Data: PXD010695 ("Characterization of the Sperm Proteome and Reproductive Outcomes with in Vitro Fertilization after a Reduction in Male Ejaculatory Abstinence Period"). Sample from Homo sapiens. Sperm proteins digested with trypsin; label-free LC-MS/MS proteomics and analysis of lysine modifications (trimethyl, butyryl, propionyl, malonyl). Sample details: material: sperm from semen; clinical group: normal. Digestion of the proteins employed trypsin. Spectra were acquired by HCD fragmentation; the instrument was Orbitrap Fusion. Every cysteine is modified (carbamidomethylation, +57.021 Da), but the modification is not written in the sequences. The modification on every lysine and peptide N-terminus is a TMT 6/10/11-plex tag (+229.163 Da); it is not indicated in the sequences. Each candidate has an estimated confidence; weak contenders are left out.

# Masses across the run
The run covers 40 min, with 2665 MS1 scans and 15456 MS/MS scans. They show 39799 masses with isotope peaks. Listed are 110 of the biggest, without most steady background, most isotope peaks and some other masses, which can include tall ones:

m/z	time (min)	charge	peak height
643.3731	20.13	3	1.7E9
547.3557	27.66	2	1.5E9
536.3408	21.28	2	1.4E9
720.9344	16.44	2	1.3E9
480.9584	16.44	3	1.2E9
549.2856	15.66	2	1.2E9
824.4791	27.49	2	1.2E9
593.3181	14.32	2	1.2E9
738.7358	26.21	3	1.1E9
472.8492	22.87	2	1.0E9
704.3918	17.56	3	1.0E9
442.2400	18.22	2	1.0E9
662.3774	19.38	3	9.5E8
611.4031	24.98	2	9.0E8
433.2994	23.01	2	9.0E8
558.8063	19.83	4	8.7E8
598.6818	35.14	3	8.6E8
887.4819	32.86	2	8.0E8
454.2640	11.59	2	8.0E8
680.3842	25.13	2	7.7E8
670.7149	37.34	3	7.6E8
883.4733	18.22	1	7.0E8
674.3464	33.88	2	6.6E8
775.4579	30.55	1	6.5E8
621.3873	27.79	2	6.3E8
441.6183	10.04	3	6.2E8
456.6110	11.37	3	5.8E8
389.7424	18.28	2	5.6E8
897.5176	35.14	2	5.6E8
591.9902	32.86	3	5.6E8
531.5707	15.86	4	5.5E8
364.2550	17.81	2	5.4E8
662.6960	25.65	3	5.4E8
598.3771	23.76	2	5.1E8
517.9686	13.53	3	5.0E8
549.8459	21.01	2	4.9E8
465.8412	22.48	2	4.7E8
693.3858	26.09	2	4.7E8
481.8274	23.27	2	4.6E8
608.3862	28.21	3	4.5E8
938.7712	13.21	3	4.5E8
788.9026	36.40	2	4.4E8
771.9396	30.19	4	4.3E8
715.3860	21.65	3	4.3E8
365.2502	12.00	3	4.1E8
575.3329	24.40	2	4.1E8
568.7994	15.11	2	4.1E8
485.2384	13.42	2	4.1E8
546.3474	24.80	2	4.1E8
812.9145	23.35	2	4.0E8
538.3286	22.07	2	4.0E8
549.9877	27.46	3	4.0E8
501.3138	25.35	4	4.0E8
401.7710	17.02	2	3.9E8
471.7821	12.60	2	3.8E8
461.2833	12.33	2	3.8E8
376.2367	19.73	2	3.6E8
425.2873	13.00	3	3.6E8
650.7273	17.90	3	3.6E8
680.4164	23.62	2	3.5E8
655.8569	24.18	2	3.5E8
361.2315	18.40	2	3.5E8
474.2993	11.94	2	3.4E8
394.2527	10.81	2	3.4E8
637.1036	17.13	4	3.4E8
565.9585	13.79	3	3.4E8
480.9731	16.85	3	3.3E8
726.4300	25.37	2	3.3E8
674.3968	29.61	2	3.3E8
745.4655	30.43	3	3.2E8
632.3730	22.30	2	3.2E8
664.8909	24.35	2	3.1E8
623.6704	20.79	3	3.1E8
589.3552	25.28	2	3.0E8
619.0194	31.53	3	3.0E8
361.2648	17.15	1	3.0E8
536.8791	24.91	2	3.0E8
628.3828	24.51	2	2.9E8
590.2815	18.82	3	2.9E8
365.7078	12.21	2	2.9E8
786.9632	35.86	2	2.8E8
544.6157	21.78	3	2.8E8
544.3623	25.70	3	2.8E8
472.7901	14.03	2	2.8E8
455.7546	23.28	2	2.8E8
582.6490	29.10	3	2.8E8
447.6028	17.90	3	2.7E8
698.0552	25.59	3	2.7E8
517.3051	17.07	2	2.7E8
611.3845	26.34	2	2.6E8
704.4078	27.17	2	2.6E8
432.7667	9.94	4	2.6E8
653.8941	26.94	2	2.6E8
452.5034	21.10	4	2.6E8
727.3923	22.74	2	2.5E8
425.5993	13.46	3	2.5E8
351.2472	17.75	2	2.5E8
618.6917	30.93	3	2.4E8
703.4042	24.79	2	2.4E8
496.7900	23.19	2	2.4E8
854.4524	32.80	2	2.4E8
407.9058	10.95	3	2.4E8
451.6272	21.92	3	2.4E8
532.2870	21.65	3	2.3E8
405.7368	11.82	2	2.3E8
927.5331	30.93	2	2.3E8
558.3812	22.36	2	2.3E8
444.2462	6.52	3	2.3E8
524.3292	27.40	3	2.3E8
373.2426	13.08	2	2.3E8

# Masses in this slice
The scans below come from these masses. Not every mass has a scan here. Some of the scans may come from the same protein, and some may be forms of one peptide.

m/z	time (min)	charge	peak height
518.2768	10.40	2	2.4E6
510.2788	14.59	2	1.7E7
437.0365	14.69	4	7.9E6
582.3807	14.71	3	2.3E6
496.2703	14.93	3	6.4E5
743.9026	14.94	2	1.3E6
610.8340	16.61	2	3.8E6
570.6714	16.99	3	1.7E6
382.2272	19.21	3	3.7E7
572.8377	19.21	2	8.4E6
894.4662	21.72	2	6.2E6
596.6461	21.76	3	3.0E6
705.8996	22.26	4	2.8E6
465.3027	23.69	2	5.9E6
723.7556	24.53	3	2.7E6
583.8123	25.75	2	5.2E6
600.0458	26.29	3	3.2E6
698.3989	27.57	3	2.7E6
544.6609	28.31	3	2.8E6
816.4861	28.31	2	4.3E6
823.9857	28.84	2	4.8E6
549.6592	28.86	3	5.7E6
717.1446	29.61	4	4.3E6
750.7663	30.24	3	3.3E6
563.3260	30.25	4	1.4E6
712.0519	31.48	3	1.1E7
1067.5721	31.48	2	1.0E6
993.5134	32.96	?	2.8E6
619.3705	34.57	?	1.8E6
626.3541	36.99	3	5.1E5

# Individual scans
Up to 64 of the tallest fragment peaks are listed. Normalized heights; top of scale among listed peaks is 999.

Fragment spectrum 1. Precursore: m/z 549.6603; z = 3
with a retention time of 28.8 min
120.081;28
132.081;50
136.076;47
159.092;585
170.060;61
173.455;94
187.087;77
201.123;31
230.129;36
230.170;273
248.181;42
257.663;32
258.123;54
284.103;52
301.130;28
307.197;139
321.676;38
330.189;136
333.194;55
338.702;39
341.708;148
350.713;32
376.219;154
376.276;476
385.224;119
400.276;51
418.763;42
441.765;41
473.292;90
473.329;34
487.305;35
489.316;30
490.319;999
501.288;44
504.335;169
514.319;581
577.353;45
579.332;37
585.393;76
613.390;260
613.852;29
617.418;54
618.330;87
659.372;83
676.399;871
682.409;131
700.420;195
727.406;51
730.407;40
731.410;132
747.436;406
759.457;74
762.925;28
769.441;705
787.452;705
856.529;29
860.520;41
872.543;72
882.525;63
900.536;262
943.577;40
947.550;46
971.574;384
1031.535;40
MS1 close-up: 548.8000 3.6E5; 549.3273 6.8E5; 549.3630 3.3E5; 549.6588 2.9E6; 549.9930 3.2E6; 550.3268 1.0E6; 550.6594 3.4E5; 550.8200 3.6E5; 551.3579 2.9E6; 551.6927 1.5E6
Peak annotations: y(1) (376.276); y(2) (490.319); y(3) (676.399); y(3)^2+ (338.702); y(4) (747.436); y(5) (860.520); y(6) (947.550); b(2) (400.276); b(3) (514.319); b(4) (613.390); b(5) (700.420); b(6) (787.452); b(7) (900.536); b(8) (971.574); y(2)-NH3 (473.292); y(3)-NH3 (659.372); y(3)-NH3^2+ (330.189); y(4)-NH3 (730.407); b(5)-H2O (682.409); b(6)-H2O (769.441); b(7)-H2O (882.525); a(4) (585.393); a(6) (759.457); a(7) (872.543); a(8) (943.577); SL internal (201.123); AW-CO internal (230.129); AW internal (258.123); WN internal (301.130); W immonium (159.092); whole tag (230.170)
What it could be:
- GLNVSSLAWNK (secure, 99%)
Protein: Dynein axonemal intermediate chain 4 (DNAI4, Q5VTH9)

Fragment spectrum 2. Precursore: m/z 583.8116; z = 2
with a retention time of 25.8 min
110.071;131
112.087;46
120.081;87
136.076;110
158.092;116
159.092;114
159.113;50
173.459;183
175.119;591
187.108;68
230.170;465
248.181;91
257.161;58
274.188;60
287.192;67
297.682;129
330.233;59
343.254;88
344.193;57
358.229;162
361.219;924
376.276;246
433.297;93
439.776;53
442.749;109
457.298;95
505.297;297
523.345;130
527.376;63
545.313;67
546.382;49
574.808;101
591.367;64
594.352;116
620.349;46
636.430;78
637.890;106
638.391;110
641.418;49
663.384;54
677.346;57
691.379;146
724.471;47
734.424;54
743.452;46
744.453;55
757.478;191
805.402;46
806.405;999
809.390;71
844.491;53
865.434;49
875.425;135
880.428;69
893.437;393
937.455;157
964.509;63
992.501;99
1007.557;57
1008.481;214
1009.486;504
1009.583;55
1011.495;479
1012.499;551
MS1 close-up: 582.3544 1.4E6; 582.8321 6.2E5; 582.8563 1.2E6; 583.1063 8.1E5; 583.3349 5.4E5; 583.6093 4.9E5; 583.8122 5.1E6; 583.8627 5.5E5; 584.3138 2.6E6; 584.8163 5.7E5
Peak annotations: y(1) (175.119); y(2) (274.188); y(6) (809.390); y(7) (880.428); b(1) (287.192); b(2) (358.229); b(6) (893.437); b(7) (992.501); y(1)-NH3 (158.092); y(2)-NH3 (257.161); b(6)-H2O (875.425); a(2) (330.233); a(7) (964.509); prec-H2O^2+ (574.808); R-NH3 immonium (112.087); Y immonium (136.076); W immonium (159.092); whole tag (230.170)
What it could be:
- GAYEWGVR (favoured, 80%)
Protein: Large ribosomal subunit protein mL37 (MRPL37, Q9BZE1), if the peptide is right

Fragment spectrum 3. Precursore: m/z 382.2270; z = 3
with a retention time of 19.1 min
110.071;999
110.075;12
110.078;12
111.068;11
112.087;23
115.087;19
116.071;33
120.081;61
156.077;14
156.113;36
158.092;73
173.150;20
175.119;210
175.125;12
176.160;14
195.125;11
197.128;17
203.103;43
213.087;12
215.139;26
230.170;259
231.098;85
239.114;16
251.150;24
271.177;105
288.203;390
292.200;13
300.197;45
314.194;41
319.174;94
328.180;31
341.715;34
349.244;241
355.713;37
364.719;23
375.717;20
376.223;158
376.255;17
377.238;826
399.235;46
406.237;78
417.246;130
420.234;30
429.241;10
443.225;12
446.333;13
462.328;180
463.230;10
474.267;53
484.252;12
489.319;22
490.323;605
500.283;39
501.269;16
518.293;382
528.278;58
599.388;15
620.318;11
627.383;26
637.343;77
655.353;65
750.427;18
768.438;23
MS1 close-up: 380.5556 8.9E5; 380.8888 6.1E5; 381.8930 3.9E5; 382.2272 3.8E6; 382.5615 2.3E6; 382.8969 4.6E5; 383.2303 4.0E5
Peak annotations: y(1) (175.119); y(2) (288.203); y(3) (417.246); y(4) (518.293); y(5) (655.353); y(5)^2+ (328.180); y(6) (768.438); b(1) (377.238); b(2) (490.323); b(3) (627.383); b(3)^2+ (314.194); b(4)^2+ (364.719); b(5)^2+ (429.241); y(1)-NH3 (158.092); y(2)-NH3 (271.177); y(3)-H2O (399.235); y(4)-H2O (500.283); y(4)-NH3 (501.269); y(5)-H2O (637.343); y(5)-H2O^2+ (319.174); y(6)-H2O (750.427); y(6)-H2O^2+ (375.717); b(4)-H2O^2+ (355.713); b(5)-H2O^2+ (420.234); a(1) (349.244); a(2) (462.328); a(3) (599.388); prec-H2O^3+ (376.223); TE-CO internal (203.103); TE-H2O internal (213.087); TE internal (231.098); HT internal (239.114); LH internal (251.150); H immonium (110.071); R-NH3 immonium (112.087); F immonium (120.081); whole tag (230.170)
What it could be:
- FLHTEIR (secure, 99%)
Protein: Presequence protease, mitochondrial (PITRM1, Q5JRX3)

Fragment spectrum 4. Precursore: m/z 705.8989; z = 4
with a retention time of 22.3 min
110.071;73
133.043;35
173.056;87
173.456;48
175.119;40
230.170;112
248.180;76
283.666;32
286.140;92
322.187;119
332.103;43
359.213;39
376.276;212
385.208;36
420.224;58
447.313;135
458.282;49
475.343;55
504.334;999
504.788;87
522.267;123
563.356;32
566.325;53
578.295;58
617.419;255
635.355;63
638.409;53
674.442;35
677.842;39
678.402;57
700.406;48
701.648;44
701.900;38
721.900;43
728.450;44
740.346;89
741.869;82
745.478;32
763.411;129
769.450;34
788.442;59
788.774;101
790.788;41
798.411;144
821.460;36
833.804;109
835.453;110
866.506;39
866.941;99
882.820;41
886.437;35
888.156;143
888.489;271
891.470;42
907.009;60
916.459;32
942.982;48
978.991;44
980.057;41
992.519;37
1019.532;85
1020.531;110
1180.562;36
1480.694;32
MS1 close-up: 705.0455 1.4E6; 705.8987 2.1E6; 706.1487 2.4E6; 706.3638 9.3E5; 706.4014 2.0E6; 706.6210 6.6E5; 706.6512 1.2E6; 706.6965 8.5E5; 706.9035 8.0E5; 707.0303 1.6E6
Peak annotations: y(1) (175.119); y(2) (322.187); y(6)^2+ (504.788); y(18)^3+ (788.442); y(19)^3+ (821.460); b(1) (359.213); b(2) (458.282); b(7)^2+ (563.356); b(9)^2+ (678.402); b(14)^2+ (907.009); b(17)^3+ (790.788); b(18)^3+ (833.804); b(19)^3+ (882.820); b(11)-H2O^2+ (769.450); prec-NH3^4+ (701.648); whole tag (230.170); prec-NH3^4+ iso1 (701.900); y(18)^3+ iso1 (788.774)
What it could be:
- EVPKGGVTEISAADKAEEFR (probable, 90%)
Protein: Xaa-Pro aminopeptidase 1 (XPNPEP1, Q9NQW7)

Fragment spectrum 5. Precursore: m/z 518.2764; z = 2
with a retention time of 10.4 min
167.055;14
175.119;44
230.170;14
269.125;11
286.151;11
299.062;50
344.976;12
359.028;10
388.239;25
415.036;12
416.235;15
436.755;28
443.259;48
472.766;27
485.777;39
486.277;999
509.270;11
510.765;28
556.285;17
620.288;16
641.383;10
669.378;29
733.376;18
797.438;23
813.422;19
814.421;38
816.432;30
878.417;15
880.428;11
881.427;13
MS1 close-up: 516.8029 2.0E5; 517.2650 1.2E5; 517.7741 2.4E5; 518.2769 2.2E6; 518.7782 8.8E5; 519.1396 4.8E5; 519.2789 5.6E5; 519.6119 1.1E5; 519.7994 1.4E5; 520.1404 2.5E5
Peak annotations: y(1) (175.119); b(2) (416.235); b(4) (620.288); b(5) (733.376); y(2)-NH3 (286.151); b(5)-CH4SO (669.378); b(6)-CH4SO (797.438); a(2) (388.239); prec-CH4SO^2+ (486.277); prec-H2O^2+ (509.270); whole tag (230.170)
What it could be:
- GEM(ox)GLQR (probable, 90%)
Protein: Peptide-N(4)-(N-acetyl-beta-glucosaminyl)asparagine amidase (NGLY1, Q96IV0)

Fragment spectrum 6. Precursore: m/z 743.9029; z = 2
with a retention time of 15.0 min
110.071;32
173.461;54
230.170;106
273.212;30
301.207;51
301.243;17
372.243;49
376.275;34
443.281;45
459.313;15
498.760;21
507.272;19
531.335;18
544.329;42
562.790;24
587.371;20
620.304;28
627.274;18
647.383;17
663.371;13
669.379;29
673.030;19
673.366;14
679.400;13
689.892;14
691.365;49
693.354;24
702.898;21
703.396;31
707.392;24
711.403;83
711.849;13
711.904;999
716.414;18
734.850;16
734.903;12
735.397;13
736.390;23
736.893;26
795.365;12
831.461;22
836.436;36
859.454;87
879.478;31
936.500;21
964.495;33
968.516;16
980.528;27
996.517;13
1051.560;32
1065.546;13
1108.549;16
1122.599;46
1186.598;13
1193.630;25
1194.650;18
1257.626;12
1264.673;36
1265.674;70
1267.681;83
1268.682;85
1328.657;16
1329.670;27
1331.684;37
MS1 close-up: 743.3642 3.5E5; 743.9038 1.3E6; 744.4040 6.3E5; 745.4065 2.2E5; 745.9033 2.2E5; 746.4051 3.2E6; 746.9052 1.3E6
Peak annotations: y(1) (376.275); y(8) (1186.598); b(1) (301.207); b(2) (372.243); b(3) (443.281); b(4) (544.329); b(5) (707.392); b(6) (836.436); b(7) (964.495); y(2)-CH4SO (459.313); y(3)-CH4SO (587.371); y(4)-CH4SO (716.414); y(5)-CH4SO (879.478); y(6)-CH4SO (980.528); y(7)-CH4SO (1051.560); y(8)-CH4SO (1122.599); a(1) (273.212); a(5) (679.400); a(7) (936.500); prec-CH4SO^2+ (711.904); prec-H2O^2+ (734.903); whole tag (230.170)
What it could be:
- AAATYEQM(ox)K (probable, 90%)
Protein: Dehydrogenase/reductase SDR family member 11 (DHRS11, Q6UWP2)

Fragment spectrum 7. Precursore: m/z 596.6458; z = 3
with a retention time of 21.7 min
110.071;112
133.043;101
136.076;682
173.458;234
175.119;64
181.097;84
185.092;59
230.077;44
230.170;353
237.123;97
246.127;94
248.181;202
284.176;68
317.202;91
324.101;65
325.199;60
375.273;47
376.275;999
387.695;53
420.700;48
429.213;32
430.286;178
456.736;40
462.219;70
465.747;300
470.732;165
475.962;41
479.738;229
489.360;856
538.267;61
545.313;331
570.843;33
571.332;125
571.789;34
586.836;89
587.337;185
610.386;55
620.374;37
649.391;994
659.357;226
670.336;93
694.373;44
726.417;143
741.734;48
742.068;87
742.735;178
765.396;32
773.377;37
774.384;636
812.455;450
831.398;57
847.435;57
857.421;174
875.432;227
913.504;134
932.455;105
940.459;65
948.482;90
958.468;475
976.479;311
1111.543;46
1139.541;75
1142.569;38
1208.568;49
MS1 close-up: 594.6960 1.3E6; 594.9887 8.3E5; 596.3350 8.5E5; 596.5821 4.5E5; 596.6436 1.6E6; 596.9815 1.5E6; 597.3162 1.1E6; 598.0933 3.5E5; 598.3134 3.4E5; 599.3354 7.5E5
Peak annotations: y(1) (376.275); y(2) (489.360); y(3) (649.391); y(3)^2+ (325.199); y(4) (812.455); y(5) (913.504); b(1) (317.202); b(2) (430.286); b(3) (545.313); b(4) (659.357); b(5) (774.384); b(6) (875.432); b(7) (976.479); b(8) (1139.541); b(6)-H2O (857.421); b(7)-H2O (958.468); a(6) (847.435); a(7) (948.482); a(8) (1111.543); N(deam)N internal (230.077); YC internal (324.101); C(cam) immonium (133.043); Y immonium (136.076); whole tag (230.170)
What it could be:
- SIN(deam)NDTTYCIK (secure, 98%)
Protein: Endoribonuclease LACTB2 (LACTB2, Q53H82)

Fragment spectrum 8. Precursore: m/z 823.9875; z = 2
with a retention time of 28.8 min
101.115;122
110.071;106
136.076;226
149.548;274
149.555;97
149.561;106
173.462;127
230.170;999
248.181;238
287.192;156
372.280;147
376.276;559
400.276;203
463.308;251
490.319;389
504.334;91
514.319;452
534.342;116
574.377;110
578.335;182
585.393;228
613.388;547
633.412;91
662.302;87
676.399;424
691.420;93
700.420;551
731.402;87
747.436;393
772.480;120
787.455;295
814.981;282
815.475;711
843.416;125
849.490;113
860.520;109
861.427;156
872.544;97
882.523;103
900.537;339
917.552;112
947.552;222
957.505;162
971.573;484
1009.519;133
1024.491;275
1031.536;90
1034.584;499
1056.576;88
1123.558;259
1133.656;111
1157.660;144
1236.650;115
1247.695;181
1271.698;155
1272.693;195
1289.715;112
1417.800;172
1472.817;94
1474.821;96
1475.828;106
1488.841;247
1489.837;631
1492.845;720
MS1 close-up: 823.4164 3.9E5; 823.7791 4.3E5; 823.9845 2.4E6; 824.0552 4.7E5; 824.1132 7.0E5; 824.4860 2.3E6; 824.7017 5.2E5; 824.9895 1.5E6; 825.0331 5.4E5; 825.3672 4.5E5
The same neutral mass as scan 1, in a different charge state and at about the same time. The peaks in common include scan 1's b(7), b(8), y(1), y(2), y(3), y(4), y(5) and y(6).
Peak annotations: y(1) (376.276); y(2) (490.319); y(3) (676.399); y(4) (747.436); y(5) (860.520); y(6) (947.552); y(7) (1034.584); y(8) (1133.656); y(9) (1247.695); b(1) (287.192); b(2) (400.276); b(3) (514.319); b(4) (613.388); b(5) (700.420); b(6) (787.455); b(7) (900.537); b(8) (971.573); b(9) (1157.660); b(10) (1271.698); b(7)-H2O (882.523); a(2) (372.280); a(4) (585.393); a(7) (872.544); prec-H2O^2+ (814.981); prec-NH3^2+ (815.475); whole tag (230.170); b(10) iso1 (1272.693)
What it could be:
- GLNVSSLAWNK (secure, 99%)
Protein: Dynein axonemal intermediate chain 4 (DNAI4, Q5VTH9)

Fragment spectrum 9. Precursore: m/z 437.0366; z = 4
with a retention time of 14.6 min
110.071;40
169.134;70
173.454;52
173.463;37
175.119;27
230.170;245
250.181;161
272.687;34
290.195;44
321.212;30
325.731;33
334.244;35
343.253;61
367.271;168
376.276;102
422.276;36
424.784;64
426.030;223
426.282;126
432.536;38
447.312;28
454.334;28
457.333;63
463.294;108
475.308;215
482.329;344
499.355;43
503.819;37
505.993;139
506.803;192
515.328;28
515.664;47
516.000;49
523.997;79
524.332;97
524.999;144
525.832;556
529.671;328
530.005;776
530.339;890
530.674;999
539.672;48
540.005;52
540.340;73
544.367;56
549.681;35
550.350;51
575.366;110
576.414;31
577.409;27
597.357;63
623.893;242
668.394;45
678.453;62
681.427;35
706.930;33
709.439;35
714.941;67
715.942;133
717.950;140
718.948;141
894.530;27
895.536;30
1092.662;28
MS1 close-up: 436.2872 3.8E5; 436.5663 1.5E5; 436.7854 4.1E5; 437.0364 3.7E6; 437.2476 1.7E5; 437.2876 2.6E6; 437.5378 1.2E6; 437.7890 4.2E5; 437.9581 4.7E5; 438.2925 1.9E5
Peak annotations: y(1) (376.276); y(2)^2+ (367.271); y(3)^2+ (424.784); y(4)^2+ (475.308); y(5)^2+ (525.832); y(6)^2+ (575.366); y(7)^2+ (623.893); b(1) (343.253); b(2) (499.355); b(2)^2+ (250.181); b(7)^2+ (506.803); b(2)-NH3 (482.329); b(3)-NH3^2+ (290.195); b(4)-NH3 (678.453); prec-H2O^4+ (432.536); whole tag (230.170)
What it could be:
- LRPVTTDKK (secure, 99%)
Protein: Cilia- and flagella-associated protein 69 (CFAP69, A5D8W1)

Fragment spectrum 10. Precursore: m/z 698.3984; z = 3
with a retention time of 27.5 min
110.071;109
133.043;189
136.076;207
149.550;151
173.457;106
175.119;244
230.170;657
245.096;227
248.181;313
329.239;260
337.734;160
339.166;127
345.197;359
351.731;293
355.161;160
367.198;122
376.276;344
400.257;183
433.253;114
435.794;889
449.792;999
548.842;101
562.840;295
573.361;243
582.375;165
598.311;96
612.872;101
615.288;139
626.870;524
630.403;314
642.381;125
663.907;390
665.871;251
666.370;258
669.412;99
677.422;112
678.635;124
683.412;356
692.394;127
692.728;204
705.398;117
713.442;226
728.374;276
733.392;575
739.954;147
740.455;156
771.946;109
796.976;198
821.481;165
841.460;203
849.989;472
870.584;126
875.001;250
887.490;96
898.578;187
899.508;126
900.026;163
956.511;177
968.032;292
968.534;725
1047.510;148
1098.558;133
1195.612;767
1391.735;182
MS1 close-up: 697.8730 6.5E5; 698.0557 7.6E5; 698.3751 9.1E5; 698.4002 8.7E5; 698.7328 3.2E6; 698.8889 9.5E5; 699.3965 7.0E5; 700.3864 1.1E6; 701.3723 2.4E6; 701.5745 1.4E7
Peak annotations: y(1) (175.119); y(4) (615.288); y(5) (728.374); y(6) (841.460); y(8) (1098.558); y(9) (1195.612); y(9)^2+ (598.311); y(11) (1391.735); y(12)^2+ (875.001); b(1) (345.197); b(2)^2+ (351.731); b(3)^2+ (400.257); b(4) (898.578); b(4)^2+ (449.792); b(6)^2+ (562.840); b(7)^2+ (626.870); b(8)^2+ (683.412); b(9)^2+ (739.954); b(10)^2+ (796.976); a(4) (870.584); prec-H2O^3+ (692.394); prec-NH3^3+ (692.728); PEQ internal (355.161); Y immonium (136.076); whole tag (230.170); b(9)^2+ iso1 (740.455)
What it could be:
- DKPVPEQILNYYR (secure, 99%)
Protein: Dedicator of cytokinesis protein 5 (DOCK5, Q9H7D0)

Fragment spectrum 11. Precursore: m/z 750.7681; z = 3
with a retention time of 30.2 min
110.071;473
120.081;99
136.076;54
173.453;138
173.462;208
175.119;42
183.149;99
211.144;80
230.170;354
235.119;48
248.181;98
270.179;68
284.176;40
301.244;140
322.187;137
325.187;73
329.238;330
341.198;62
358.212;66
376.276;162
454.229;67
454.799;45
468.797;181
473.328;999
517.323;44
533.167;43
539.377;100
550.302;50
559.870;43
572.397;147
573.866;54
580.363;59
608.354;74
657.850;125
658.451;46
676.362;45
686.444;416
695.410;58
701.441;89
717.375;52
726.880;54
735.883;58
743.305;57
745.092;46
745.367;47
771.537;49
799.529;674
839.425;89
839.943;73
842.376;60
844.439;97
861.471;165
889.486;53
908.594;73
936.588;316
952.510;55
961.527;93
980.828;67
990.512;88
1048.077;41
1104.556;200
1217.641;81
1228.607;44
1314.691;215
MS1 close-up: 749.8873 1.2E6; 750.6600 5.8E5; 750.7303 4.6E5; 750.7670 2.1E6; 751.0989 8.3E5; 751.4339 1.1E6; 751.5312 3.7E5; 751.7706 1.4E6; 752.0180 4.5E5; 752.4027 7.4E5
Peak annotations: y(1) (376.276); y(2) (473.328); y(3) (572.397); y(4) (701.441); y(5) (861.471); y(6) (990.512); y(7) (1104.556); y(8) (1217.641); y(9) (1314.691); y(9)^2+ (657.850); y(14)^2+ (961.527); b(1) (329.238); b(3) (539.377); b(4) (686.444); b(5) (799.529); b(6) (936.588); b(6)^2+ (468.797); b(7)^2+ (517.323); b(8)^2+ (573.866); b(10)^2+ (695.410); b(12)^2+ (839.943); b(13)^2+ (889.486); y(5)-NH3 (844.439); y(10)-H2O^2+ (717.375); a(1) (301.244); a(4) (658.451); a(5) (771.537); a(6) (908.594); prec-NH3^3+ (745.092); PL-CO internal (183.149); PL internal (211.144); HP internal (235.119); PLN internal (325.187); PLF internal (358.212); PLNE internal (454.229); NECE internal (533.167); PLFLH internal (608.354); PLNECE internal (743.305); H immonium (110.071); F immonium (120.081); whole tag (230.170)
What it could be:
- VPLFLHPLNECEVPK (probable, 90%)
Protein: Dynein regulatory complex subunit 7 (DRC7, Q8IY82)

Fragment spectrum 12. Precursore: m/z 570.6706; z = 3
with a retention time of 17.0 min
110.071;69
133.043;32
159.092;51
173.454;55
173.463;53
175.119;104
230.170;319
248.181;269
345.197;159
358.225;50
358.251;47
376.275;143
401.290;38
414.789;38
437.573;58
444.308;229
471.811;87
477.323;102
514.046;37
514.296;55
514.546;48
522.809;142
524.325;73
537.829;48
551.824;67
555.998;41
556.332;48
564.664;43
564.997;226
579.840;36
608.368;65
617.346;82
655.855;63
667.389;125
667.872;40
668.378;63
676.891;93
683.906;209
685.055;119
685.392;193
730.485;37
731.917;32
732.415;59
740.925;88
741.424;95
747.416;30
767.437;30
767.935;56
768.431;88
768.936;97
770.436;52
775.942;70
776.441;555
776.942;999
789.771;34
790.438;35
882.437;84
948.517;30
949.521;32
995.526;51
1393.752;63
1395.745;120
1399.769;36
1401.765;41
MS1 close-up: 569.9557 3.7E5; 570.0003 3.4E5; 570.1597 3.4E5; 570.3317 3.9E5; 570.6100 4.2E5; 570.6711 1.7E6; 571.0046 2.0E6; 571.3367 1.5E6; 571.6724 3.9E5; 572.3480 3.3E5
Peak annotations: y(1) (376.275); y(2) (477.323); y(3) (608.368); y(5) (882.437); y(6) (995.526); y(7)^2+ (676.891); b(1) (358.225); b(2)^2+ (358.251); b(3)^2+ (414.789); b(4)^2+ (471.811); b(5)^2+ (551.824); b(6)^2+ (617.346); b(7)^2+ (667.872); y(7)-NH3^2+ (668.378); prec-H2O^3+ (564.664); prec-NH3^3+ (564.997); C(cam) immonium (133.043); whole tag (230.170)
What it could be:
- QKLNCMTK (secure, 99%)
Protein: Dedicator of cytokinesis protein 5 (DOCK5, Q9H7D0)

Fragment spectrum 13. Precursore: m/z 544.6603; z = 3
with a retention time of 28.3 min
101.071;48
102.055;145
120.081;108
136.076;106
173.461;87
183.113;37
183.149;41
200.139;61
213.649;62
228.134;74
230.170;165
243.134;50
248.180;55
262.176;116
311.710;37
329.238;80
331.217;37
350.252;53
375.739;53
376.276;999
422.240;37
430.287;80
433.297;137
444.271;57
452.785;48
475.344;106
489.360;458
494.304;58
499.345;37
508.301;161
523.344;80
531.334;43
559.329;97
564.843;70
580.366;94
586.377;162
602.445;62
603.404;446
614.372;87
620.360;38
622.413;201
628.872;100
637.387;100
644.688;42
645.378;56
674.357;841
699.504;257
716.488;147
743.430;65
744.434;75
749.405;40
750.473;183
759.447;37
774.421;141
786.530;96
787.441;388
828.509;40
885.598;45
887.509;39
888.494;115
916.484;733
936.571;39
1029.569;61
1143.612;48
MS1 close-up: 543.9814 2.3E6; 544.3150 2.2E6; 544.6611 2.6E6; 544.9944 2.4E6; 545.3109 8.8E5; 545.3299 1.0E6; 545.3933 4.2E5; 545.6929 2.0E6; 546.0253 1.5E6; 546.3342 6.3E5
Peak annotations: y(1) (376.276); y(2) (489.360); y(3) (603.404); y(4) (716.488); b(1) (331.217); b(2) (430.287); b(3) (559.329); b(4) (674.357); b(5) (787.441); b(6) (916.484); b(7) (1029.569); b(8) (1143.612); y(3)-NH3 (586.377); y(5)-NH3 (828.509); a(3) (531.334); a(5) (759.447); a(6) (888.494); LN-CO internal (200.139); LN internal (228.134); LE internal (243.134); E immonium (102.055); whole tag (230.170)
What it could be:
- TVEDLELNIK (secure, 99%)
Protein: Polyunsaturated fatty acid lipoxygenase ALOX15B (ALOX15B, O15296)

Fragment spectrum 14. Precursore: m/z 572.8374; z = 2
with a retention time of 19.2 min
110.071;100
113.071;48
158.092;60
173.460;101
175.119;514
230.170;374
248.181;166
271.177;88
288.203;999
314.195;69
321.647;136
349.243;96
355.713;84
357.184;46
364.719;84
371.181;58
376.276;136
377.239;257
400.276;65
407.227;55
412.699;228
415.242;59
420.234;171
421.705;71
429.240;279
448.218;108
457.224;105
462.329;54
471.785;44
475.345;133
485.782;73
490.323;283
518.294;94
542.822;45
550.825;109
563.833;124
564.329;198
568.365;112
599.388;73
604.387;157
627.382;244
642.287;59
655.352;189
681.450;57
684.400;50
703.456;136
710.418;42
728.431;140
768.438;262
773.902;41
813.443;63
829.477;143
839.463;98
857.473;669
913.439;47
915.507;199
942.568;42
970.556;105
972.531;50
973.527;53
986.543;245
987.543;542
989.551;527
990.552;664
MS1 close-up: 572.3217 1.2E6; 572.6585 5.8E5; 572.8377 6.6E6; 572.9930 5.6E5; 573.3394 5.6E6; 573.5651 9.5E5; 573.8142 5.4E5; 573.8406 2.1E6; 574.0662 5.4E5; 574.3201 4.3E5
Same neutral mass as scan 3, at another charge and at about the same time. The peaks in common include scan 3's b(3), b(4)^2+, b(5)^2+, y(1), y(2), y(4), y(5) and y(6).
Peak annotations: y(1) (175.119); y(2) (288.203); y(4) (518.294); y(5) (655.352); y(6) (768.438); b(1) (377.239); b(2) (490.323); b(3) (627.382); b(4) (728.431); b(4)^2+ (364.719); b(5) (857.473); b(5)^2+ (429.240); b(6) (970.556); b(6)^2+ (485.782); y(1)-NH3 (158.092); y(2)-NH3 (271.177); b(4)-H2O (710.418); b(4)-H2O^2+ (355.713); b(5)-H2O (839.463); b(5)-H2O^2+ (420.234); a(1) (349.243); a(2) (462.329); a(3) (599.388); a(5) (829.477); a(6) (942.568); prec-H2O^2+ (563.833); prec-NH3^2+ (564.329); H immonium (110.071); whole tag (230.170)
What it could be:
- FLHTEIR (secure, 99%)
Protein: Presequence protease, mitochondrial (PITRM1, Q5JRX3)

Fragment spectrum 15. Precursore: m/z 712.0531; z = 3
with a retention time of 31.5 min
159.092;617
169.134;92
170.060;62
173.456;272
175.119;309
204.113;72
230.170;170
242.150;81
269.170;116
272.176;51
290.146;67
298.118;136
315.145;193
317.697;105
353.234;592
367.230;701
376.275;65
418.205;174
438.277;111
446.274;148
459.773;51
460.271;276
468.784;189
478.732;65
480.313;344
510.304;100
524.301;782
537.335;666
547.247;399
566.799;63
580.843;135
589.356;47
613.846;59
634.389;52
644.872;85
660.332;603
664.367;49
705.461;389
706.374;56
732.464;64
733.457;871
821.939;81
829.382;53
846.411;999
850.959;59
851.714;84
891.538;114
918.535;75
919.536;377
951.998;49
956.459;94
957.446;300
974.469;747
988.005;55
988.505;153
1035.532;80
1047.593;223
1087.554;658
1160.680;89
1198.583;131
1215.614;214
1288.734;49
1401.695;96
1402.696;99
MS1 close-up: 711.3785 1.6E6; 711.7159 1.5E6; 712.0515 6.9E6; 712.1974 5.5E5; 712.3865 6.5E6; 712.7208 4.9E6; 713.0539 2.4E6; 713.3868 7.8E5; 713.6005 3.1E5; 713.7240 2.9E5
Peak annotations: y(1) (175.119); y(2) (290.146); y(3) (418.205); y(4) (547.247); y(5) (660.332); y(6) (846.411); y(7) (974.469); y(8) (1087.554); y(9) (1215.614); y(10) (1401.695); b(1) (367.230); b(2) (480.313); b(3) (537.335); b(3)^2+ (269.170); b(4) (634.389); b(4)^2+ (317.697); b(5) (733.457); b(6) (919.536); b(6)^2+ (460.271); b(7) (1047.593); b(7)^2+ (524.301); b(8) (1160.680); b(8)^2+ (580.843); b(9) (1288.734); b(9)^2+ (644.872); y(6)-NH3 (829.382); y(7)-H2O (956.459); y(7)-NH3 (957.446); y(7)-H2O^2+ (478.732); y(9)-NH3 (1198.583); a(5) (705.461); a(6) (891.538); prec-NH3^3+ (706.374); QL internal (242.150); WQ internal (315.145); W immonium (159.092); whole tag (230.170); y(10) iso1 (1402.696)
What it could be:
- HLGPVWQLQWIEQDR (secure, 99%)
Protein: Dynein axonemal intermediate chain 4 (DNAI4, Q5VTH9)

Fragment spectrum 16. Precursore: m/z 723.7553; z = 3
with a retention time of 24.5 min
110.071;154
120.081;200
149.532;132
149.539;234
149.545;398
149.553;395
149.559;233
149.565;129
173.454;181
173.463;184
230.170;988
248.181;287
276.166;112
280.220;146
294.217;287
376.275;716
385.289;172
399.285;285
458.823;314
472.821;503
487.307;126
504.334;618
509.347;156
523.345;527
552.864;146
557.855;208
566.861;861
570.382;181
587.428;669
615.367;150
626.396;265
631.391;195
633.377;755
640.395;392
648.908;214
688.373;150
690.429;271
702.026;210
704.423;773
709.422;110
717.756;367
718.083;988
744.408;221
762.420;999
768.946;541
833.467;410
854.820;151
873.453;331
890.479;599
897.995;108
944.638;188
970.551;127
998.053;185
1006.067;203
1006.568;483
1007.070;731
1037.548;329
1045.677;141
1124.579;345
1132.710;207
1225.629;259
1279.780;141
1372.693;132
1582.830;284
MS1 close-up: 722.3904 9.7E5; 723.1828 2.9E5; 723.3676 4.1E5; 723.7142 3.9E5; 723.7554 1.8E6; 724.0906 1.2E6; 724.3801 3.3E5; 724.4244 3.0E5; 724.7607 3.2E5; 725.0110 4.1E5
Peak annotations: y(1) (376.275); y(2) (504.334); y(3) (633.377); y(4) (762.420); y(5) (890.479); y(6) (1037.548); y(7) (1124.579); y(8) (1225.629); y(9) (1372.693); y(11) (1582.830); b(1) (587.428); b(1)^2+ (294.217); b(3)^2+ (399.285); b(4) (944.638); b(4)^2+ (472.821); b(5) (1045.677); b(5)^2+ (523.345); b(6) (1132.710); b(6)^2+ (566.861); b(7) (1279.780); b(7)^2+ (640.395); b(8)^2+ (704.423); b(9)^2+ (768.946); b(10)^2+ (833.467); y(2)-NH3 (487.307); y(3)-H2O (615.367); y(4)-H2O (744.408); y(5)-NH3 (873.453); b(6)-H2O^2+ (557.855); b(7)-H2O^2+ (631.391); prec-H2O^3+ (717.756); prec-NH3^3+ (718.083); F immonium (120.081); whole tag (230.170)
What it could be:
- KPLFTSFQEEQK (secure, 99%)
Protein: Cilia- and flagella-associated protein 69 (CFAP69, A5D8W1)

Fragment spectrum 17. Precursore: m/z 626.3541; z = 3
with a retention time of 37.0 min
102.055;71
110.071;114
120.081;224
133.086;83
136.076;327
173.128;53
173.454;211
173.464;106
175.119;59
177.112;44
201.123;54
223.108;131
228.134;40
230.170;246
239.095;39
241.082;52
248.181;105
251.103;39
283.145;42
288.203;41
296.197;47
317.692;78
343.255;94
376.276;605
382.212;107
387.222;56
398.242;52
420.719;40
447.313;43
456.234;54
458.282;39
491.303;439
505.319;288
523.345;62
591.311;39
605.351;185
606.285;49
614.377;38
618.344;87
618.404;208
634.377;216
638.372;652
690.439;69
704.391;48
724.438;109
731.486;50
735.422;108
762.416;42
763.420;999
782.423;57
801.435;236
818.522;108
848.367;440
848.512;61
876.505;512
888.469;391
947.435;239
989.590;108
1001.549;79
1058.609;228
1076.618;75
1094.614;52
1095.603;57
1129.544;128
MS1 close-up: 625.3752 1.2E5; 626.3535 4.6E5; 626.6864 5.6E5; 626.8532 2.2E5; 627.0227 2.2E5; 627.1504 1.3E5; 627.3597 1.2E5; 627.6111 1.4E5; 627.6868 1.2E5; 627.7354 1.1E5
Peak annotations: y(1) (376.276); y(2) (491.303); y(3) (638.372); y(4) (801.435); y(5) (888.469); y(6) (1001.549); b(1) (343.255); b(3) (634.377); b(4) (763.420); b(5) (876.505); b(6) (989.590); b(7) (1076.618); b(7)-H2O (1058.609); a(4) (735.422); a(5) (848.512); IS-CO internal (173.128); IS internal (201.123); SY-CO internal (223.108); SY internal (251.103); E immonium (102.055); F immonium (120.081); Y immonium (136.076); whole tag (230.170)
What it could be:
- LYQEIISYFDK (secure, 99%)
Protein: Dedicator of cytokinesis protein 5 (DOCK5, Q9H7D0)

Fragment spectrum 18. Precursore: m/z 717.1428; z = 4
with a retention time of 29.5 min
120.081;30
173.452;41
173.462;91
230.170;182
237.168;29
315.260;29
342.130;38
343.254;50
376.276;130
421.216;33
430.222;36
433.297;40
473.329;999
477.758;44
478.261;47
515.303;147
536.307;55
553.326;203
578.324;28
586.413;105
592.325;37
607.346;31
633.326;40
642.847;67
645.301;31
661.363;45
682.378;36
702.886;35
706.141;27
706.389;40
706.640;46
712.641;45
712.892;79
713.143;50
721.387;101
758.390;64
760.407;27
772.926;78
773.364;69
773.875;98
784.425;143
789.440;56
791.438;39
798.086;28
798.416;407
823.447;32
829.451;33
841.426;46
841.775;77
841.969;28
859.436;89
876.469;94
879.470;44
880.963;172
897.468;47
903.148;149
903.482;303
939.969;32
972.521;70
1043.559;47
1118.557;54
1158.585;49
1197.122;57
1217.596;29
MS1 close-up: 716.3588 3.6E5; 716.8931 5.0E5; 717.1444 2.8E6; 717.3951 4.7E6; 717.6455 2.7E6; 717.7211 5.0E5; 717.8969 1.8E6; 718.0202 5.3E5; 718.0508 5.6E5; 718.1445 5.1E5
Peak annotations: none
What it could be: unassigned

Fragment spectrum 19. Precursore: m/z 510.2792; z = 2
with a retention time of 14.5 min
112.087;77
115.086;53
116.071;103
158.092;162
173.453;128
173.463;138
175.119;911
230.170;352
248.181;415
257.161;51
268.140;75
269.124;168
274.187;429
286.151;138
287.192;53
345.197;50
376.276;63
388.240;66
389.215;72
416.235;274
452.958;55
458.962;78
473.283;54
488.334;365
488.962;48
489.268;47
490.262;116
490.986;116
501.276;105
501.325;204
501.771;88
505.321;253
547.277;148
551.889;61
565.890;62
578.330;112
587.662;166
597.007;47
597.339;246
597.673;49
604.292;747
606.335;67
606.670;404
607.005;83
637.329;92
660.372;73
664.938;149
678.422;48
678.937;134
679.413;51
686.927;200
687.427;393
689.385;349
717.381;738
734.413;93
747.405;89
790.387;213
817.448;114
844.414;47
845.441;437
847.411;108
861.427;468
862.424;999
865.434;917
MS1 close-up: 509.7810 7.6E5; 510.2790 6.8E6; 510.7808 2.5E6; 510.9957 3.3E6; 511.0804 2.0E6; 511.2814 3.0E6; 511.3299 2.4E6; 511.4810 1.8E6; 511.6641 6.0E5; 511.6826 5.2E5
Relative to scan 5, this peptide measures about 15.99 Da lighter. Recurring here: that scan's b(2) and y(1). Moved by the same mass: scan 5's b(4) to 604.292, b(5) to 717.381.
Peak annotations: y(1) (175.119); y(4) (473.283); b(1) (287.192); b(2) (416.235); b(3) (547.277); b(4) (604.292); b(5) (717.381); b(6) (845.441); y(1)-NH3 (158.092); y(2)-NH3 (286.151); a(2) (388.240); a(5) (689.385); a(6) (817.448); prec-H2O^2+ (501.276); prec-NH3^2+ (501.771); R-NH3 immonium (112.087); whole tag (230.170)
What it could be:
- GEMGLQR (probable, 95%)
Protein: Peptide-N(4)-(N-acetyl-beta-glucosaminyl)asparagine amidase (NGLY1, Q96IV0)

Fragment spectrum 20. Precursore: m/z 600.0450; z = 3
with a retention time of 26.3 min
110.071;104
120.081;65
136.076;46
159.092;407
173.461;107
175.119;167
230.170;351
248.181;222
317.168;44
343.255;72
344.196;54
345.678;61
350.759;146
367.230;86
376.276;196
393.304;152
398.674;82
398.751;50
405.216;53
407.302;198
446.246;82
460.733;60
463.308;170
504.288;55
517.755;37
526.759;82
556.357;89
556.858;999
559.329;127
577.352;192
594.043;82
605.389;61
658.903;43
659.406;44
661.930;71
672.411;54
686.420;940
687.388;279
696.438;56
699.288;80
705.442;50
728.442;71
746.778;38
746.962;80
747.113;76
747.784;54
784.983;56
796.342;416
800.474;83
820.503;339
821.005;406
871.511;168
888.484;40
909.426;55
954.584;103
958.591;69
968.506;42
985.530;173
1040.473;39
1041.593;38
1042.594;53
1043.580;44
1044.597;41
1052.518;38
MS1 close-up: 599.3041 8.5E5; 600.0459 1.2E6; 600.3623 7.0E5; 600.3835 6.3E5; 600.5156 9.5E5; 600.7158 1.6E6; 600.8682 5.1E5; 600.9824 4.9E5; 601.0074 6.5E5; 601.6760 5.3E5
Peak annotations: y(1) (175.119); y(6) (686.420); y(8) (888.484); y(9) (985.530); y(11)^2+ (728.442); b(1) (343.255); b(2)^2+ (350.759); b(3)^2+ (407.302); b(6)^2+ (556.858); b(7)^2+ (605.389); b(8)^2+ (661.930); b(9)^2+ (705.442); y(9)-NH3 (968.506); b(9)-H2O^2+ (696.438); b(10)-H2O^2+ (746.962); prec-H2O^3+ (594.043); whole tag (230.170)
What it could be:
- IKLPSDPISTLR (secure, 99%)
Protein: Sucrase-isomaltase, intestinal (SI, P14410)

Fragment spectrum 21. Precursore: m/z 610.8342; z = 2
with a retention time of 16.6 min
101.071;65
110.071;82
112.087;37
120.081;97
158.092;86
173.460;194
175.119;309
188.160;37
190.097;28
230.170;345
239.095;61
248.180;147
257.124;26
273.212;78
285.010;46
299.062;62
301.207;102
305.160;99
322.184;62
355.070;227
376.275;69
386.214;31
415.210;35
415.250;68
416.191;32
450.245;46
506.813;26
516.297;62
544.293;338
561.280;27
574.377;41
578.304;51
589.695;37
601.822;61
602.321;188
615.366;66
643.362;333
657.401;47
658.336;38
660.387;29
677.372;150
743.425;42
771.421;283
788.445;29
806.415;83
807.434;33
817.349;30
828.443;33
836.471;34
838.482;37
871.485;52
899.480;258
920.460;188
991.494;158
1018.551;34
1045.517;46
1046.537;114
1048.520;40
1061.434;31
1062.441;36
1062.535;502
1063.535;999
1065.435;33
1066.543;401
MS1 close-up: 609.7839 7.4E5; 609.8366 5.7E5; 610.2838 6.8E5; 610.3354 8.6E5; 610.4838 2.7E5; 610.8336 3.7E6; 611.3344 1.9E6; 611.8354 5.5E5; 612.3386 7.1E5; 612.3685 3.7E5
Peak annotations: y(1) (175.119); y(2) (322.184); y(3) (450.245); y(4) (578.304); y(5) (677.372); y(6) (806.415); y(7) (920.460); b(1) (301.207); b(2) (415.250); b(3) (544.293); b(4) (643.362); b(5) (771.421); b(6) (899.480); b(7) (1046.537); y(1)-NH3 (158.092); y(2)-NH3 (305.160); y(4)-NH3 (561.280); a(1) (273.212); a(3) (516.297); a(4) (615.366); a(5) (743.425); a(6) (871.485); a(7) (1018.551); prec-H2O^2+ (601.822); prec-NH3^2+ (602.321); QQ internal (257.124); Q immonium (101.071); R-NH3 immonium (112.087); F immonium (120.081); whole tag (230.170)
What it could be:
- ANEVQQFR (secure, 99%)
Protein: Dedicator of cytokinesis protein 5 (DOCK5, Q9H7D0)

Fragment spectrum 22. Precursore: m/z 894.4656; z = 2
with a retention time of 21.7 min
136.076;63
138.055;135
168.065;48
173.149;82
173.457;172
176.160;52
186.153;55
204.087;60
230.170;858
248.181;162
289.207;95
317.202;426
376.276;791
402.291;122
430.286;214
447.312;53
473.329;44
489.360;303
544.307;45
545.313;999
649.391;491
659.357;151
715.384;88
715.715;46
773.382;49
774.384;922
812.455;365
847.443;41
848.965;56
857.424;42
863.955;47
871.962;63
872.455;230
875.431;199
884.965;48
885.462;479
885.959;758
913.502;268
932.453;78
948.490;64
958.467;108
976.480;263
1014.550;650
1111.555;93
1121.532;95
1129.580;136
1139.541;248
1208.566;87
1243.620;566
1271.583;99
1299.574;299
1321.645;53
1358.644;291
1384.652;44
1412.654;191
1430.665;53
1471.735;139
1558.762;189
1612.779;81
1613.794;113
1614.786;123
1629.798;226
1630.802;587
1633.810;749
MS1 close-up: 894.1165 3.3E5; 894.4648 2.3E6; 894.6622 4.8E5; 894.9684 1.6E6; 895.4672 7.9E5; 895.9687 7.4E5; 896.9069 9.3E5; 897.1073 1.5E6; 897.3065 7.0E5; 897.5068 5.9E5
The same neutral mass as scan 7, at another charge and at about the same time. The peaks in common include scan 7's b(6), b(7), b(8), y(1), y(2), y(3), y(4) and y(5).
Peak annotations: y(1) (376.276); y(2) (489.360); y(3) (649.391); y(4) (812.455); y(5) (913.502); y(6) (1014.550); y(7) (1129.580); y(8) (1243.620); y(9) (1358.644); y(10) (1471.735); b(1) (317.202); b(2) (430.286); b(3) (545.313); b(4) (659.357); b(5) (774.384); b(6) (875.431); b(7) (976.480); b(8) (1139.541); b(9) (1299.574); b(10) (1412.654); b(6)-H2O (857.424); b(7)-H2O (958.467); b(8)-H2O (1121.532); a(1) (289.207); a(2) (402.291); a(7) (948.490); a(8) (1111.555); a(9) (1271.583); prec-H2O^2+ (885.462); prec-NH3^2+ (885.959); Y immonium (136.076); whole tag (230.170)
What it could be:
- SIN(deam)NDTTYCIK (secure, 99%)
Protein: Endoribonuclease LACTB2 (LACTB2, Q53H82)

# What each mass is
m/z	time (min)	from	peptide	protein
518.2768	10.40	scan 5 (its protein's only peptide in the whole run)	GEM(ox)GLQR	NGLY1 (rests on one peptide)
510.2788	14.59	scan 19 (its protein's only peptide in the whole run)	GEMGLQR	NGLY1 (rests on one peptide)
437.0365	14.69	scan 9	LRPVTTDKK	CFAP69
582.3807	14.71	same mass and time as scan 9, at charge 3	LRPVTTDKK	CFAP69
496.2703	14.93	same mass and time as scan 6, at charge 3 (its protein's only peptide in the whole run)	AAATYEQM(ox)K	DHRS11 (rests on one peptide)
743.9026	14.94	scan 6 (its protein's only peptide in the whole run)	AAATYEQM(ox)K	DHRS11 (rests on one peptide)
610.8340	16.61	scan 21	ANEVQQFR	DOCK5
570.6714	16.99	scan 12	QKLNCMTK	DOCK5
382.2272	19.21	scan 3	FLHTEIR	PITRM1
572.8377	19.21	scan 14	FLHTEIR	PITRM1
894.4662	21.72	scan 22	SIN(deam)NDTTYCIK	LACTB2
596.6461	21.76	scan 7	SIN(deam)NDTTYCIK	LACTB2
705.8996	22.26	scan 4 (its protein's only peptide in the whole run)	EVPKGGVTEISAADKAEEFR	XPNPEP1 (rests on one peptide)
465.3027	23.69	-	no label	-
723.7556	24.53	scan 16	KPLFTSFQEEQK	CFAP69
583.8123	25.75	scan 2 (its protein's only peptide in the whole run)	GAYEWGVR (uncertain)	MRPL37, if the peptide is right (rests on one peptide)
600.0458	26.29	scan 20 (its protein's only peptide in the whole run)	IKLPSDPISTLR	SI (rests on one peptide)
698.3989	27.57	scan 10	DKPVPEQILNYYR	DOCK5
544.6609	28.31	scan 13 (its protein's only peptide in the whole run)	TVEDLELNIK	ALOX15B (rests on one peptide)
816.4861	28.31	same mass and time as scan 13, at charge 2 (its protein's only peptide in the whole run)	TVEDLELNIK	ALOX15B (rests on one peptide)
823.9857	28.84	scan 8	GLNVSSLAWNK	DNAI4
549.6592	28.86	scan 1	GLNVSSLAWNK	DNAI4
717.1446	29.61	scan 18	no label	-
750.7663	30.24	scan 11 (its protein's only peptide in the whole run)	VPLFLHPLNECEVPK	DRC7 (rests on one peptide)
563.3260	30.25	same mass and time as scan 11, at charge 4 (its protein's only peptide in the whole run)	VPLFLHPLNECEVPK	DRC7 (rests on one peptide)
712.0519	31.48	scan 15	HLGPVWQLQWIEQDR	DNAI4
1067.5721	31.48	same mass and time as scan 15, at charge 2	HLGPVWQLQWIEQDR	DNAI4
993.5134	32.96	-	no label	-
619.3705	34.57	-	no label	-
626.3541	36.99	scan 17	LYQEIISYFDK	DOCK5

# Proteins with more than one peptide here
- Scans 1, 8 and 15: 2 peptides of Dynein axonemal intermediate chain 4 (DNAI4, Q5VTH9). These scans cover residues 485-495 and 584-598 of its 848 residues.
- Scans 9 and 16: 2 peptides of Cilia- and flagella-associated protein 69 (CFAP69, A5D8W1). These scans cover residues 687-698 and 772-780 of its 941 residues.
- Scans 10, 12, 17 and 21: 4 peptides of Dedicator of cytokinesis protein 5 (DOCK5, Q9H7D0). These scans cover residues 855-862, 1300-1310 and 1443-1463 of its 1870 residues.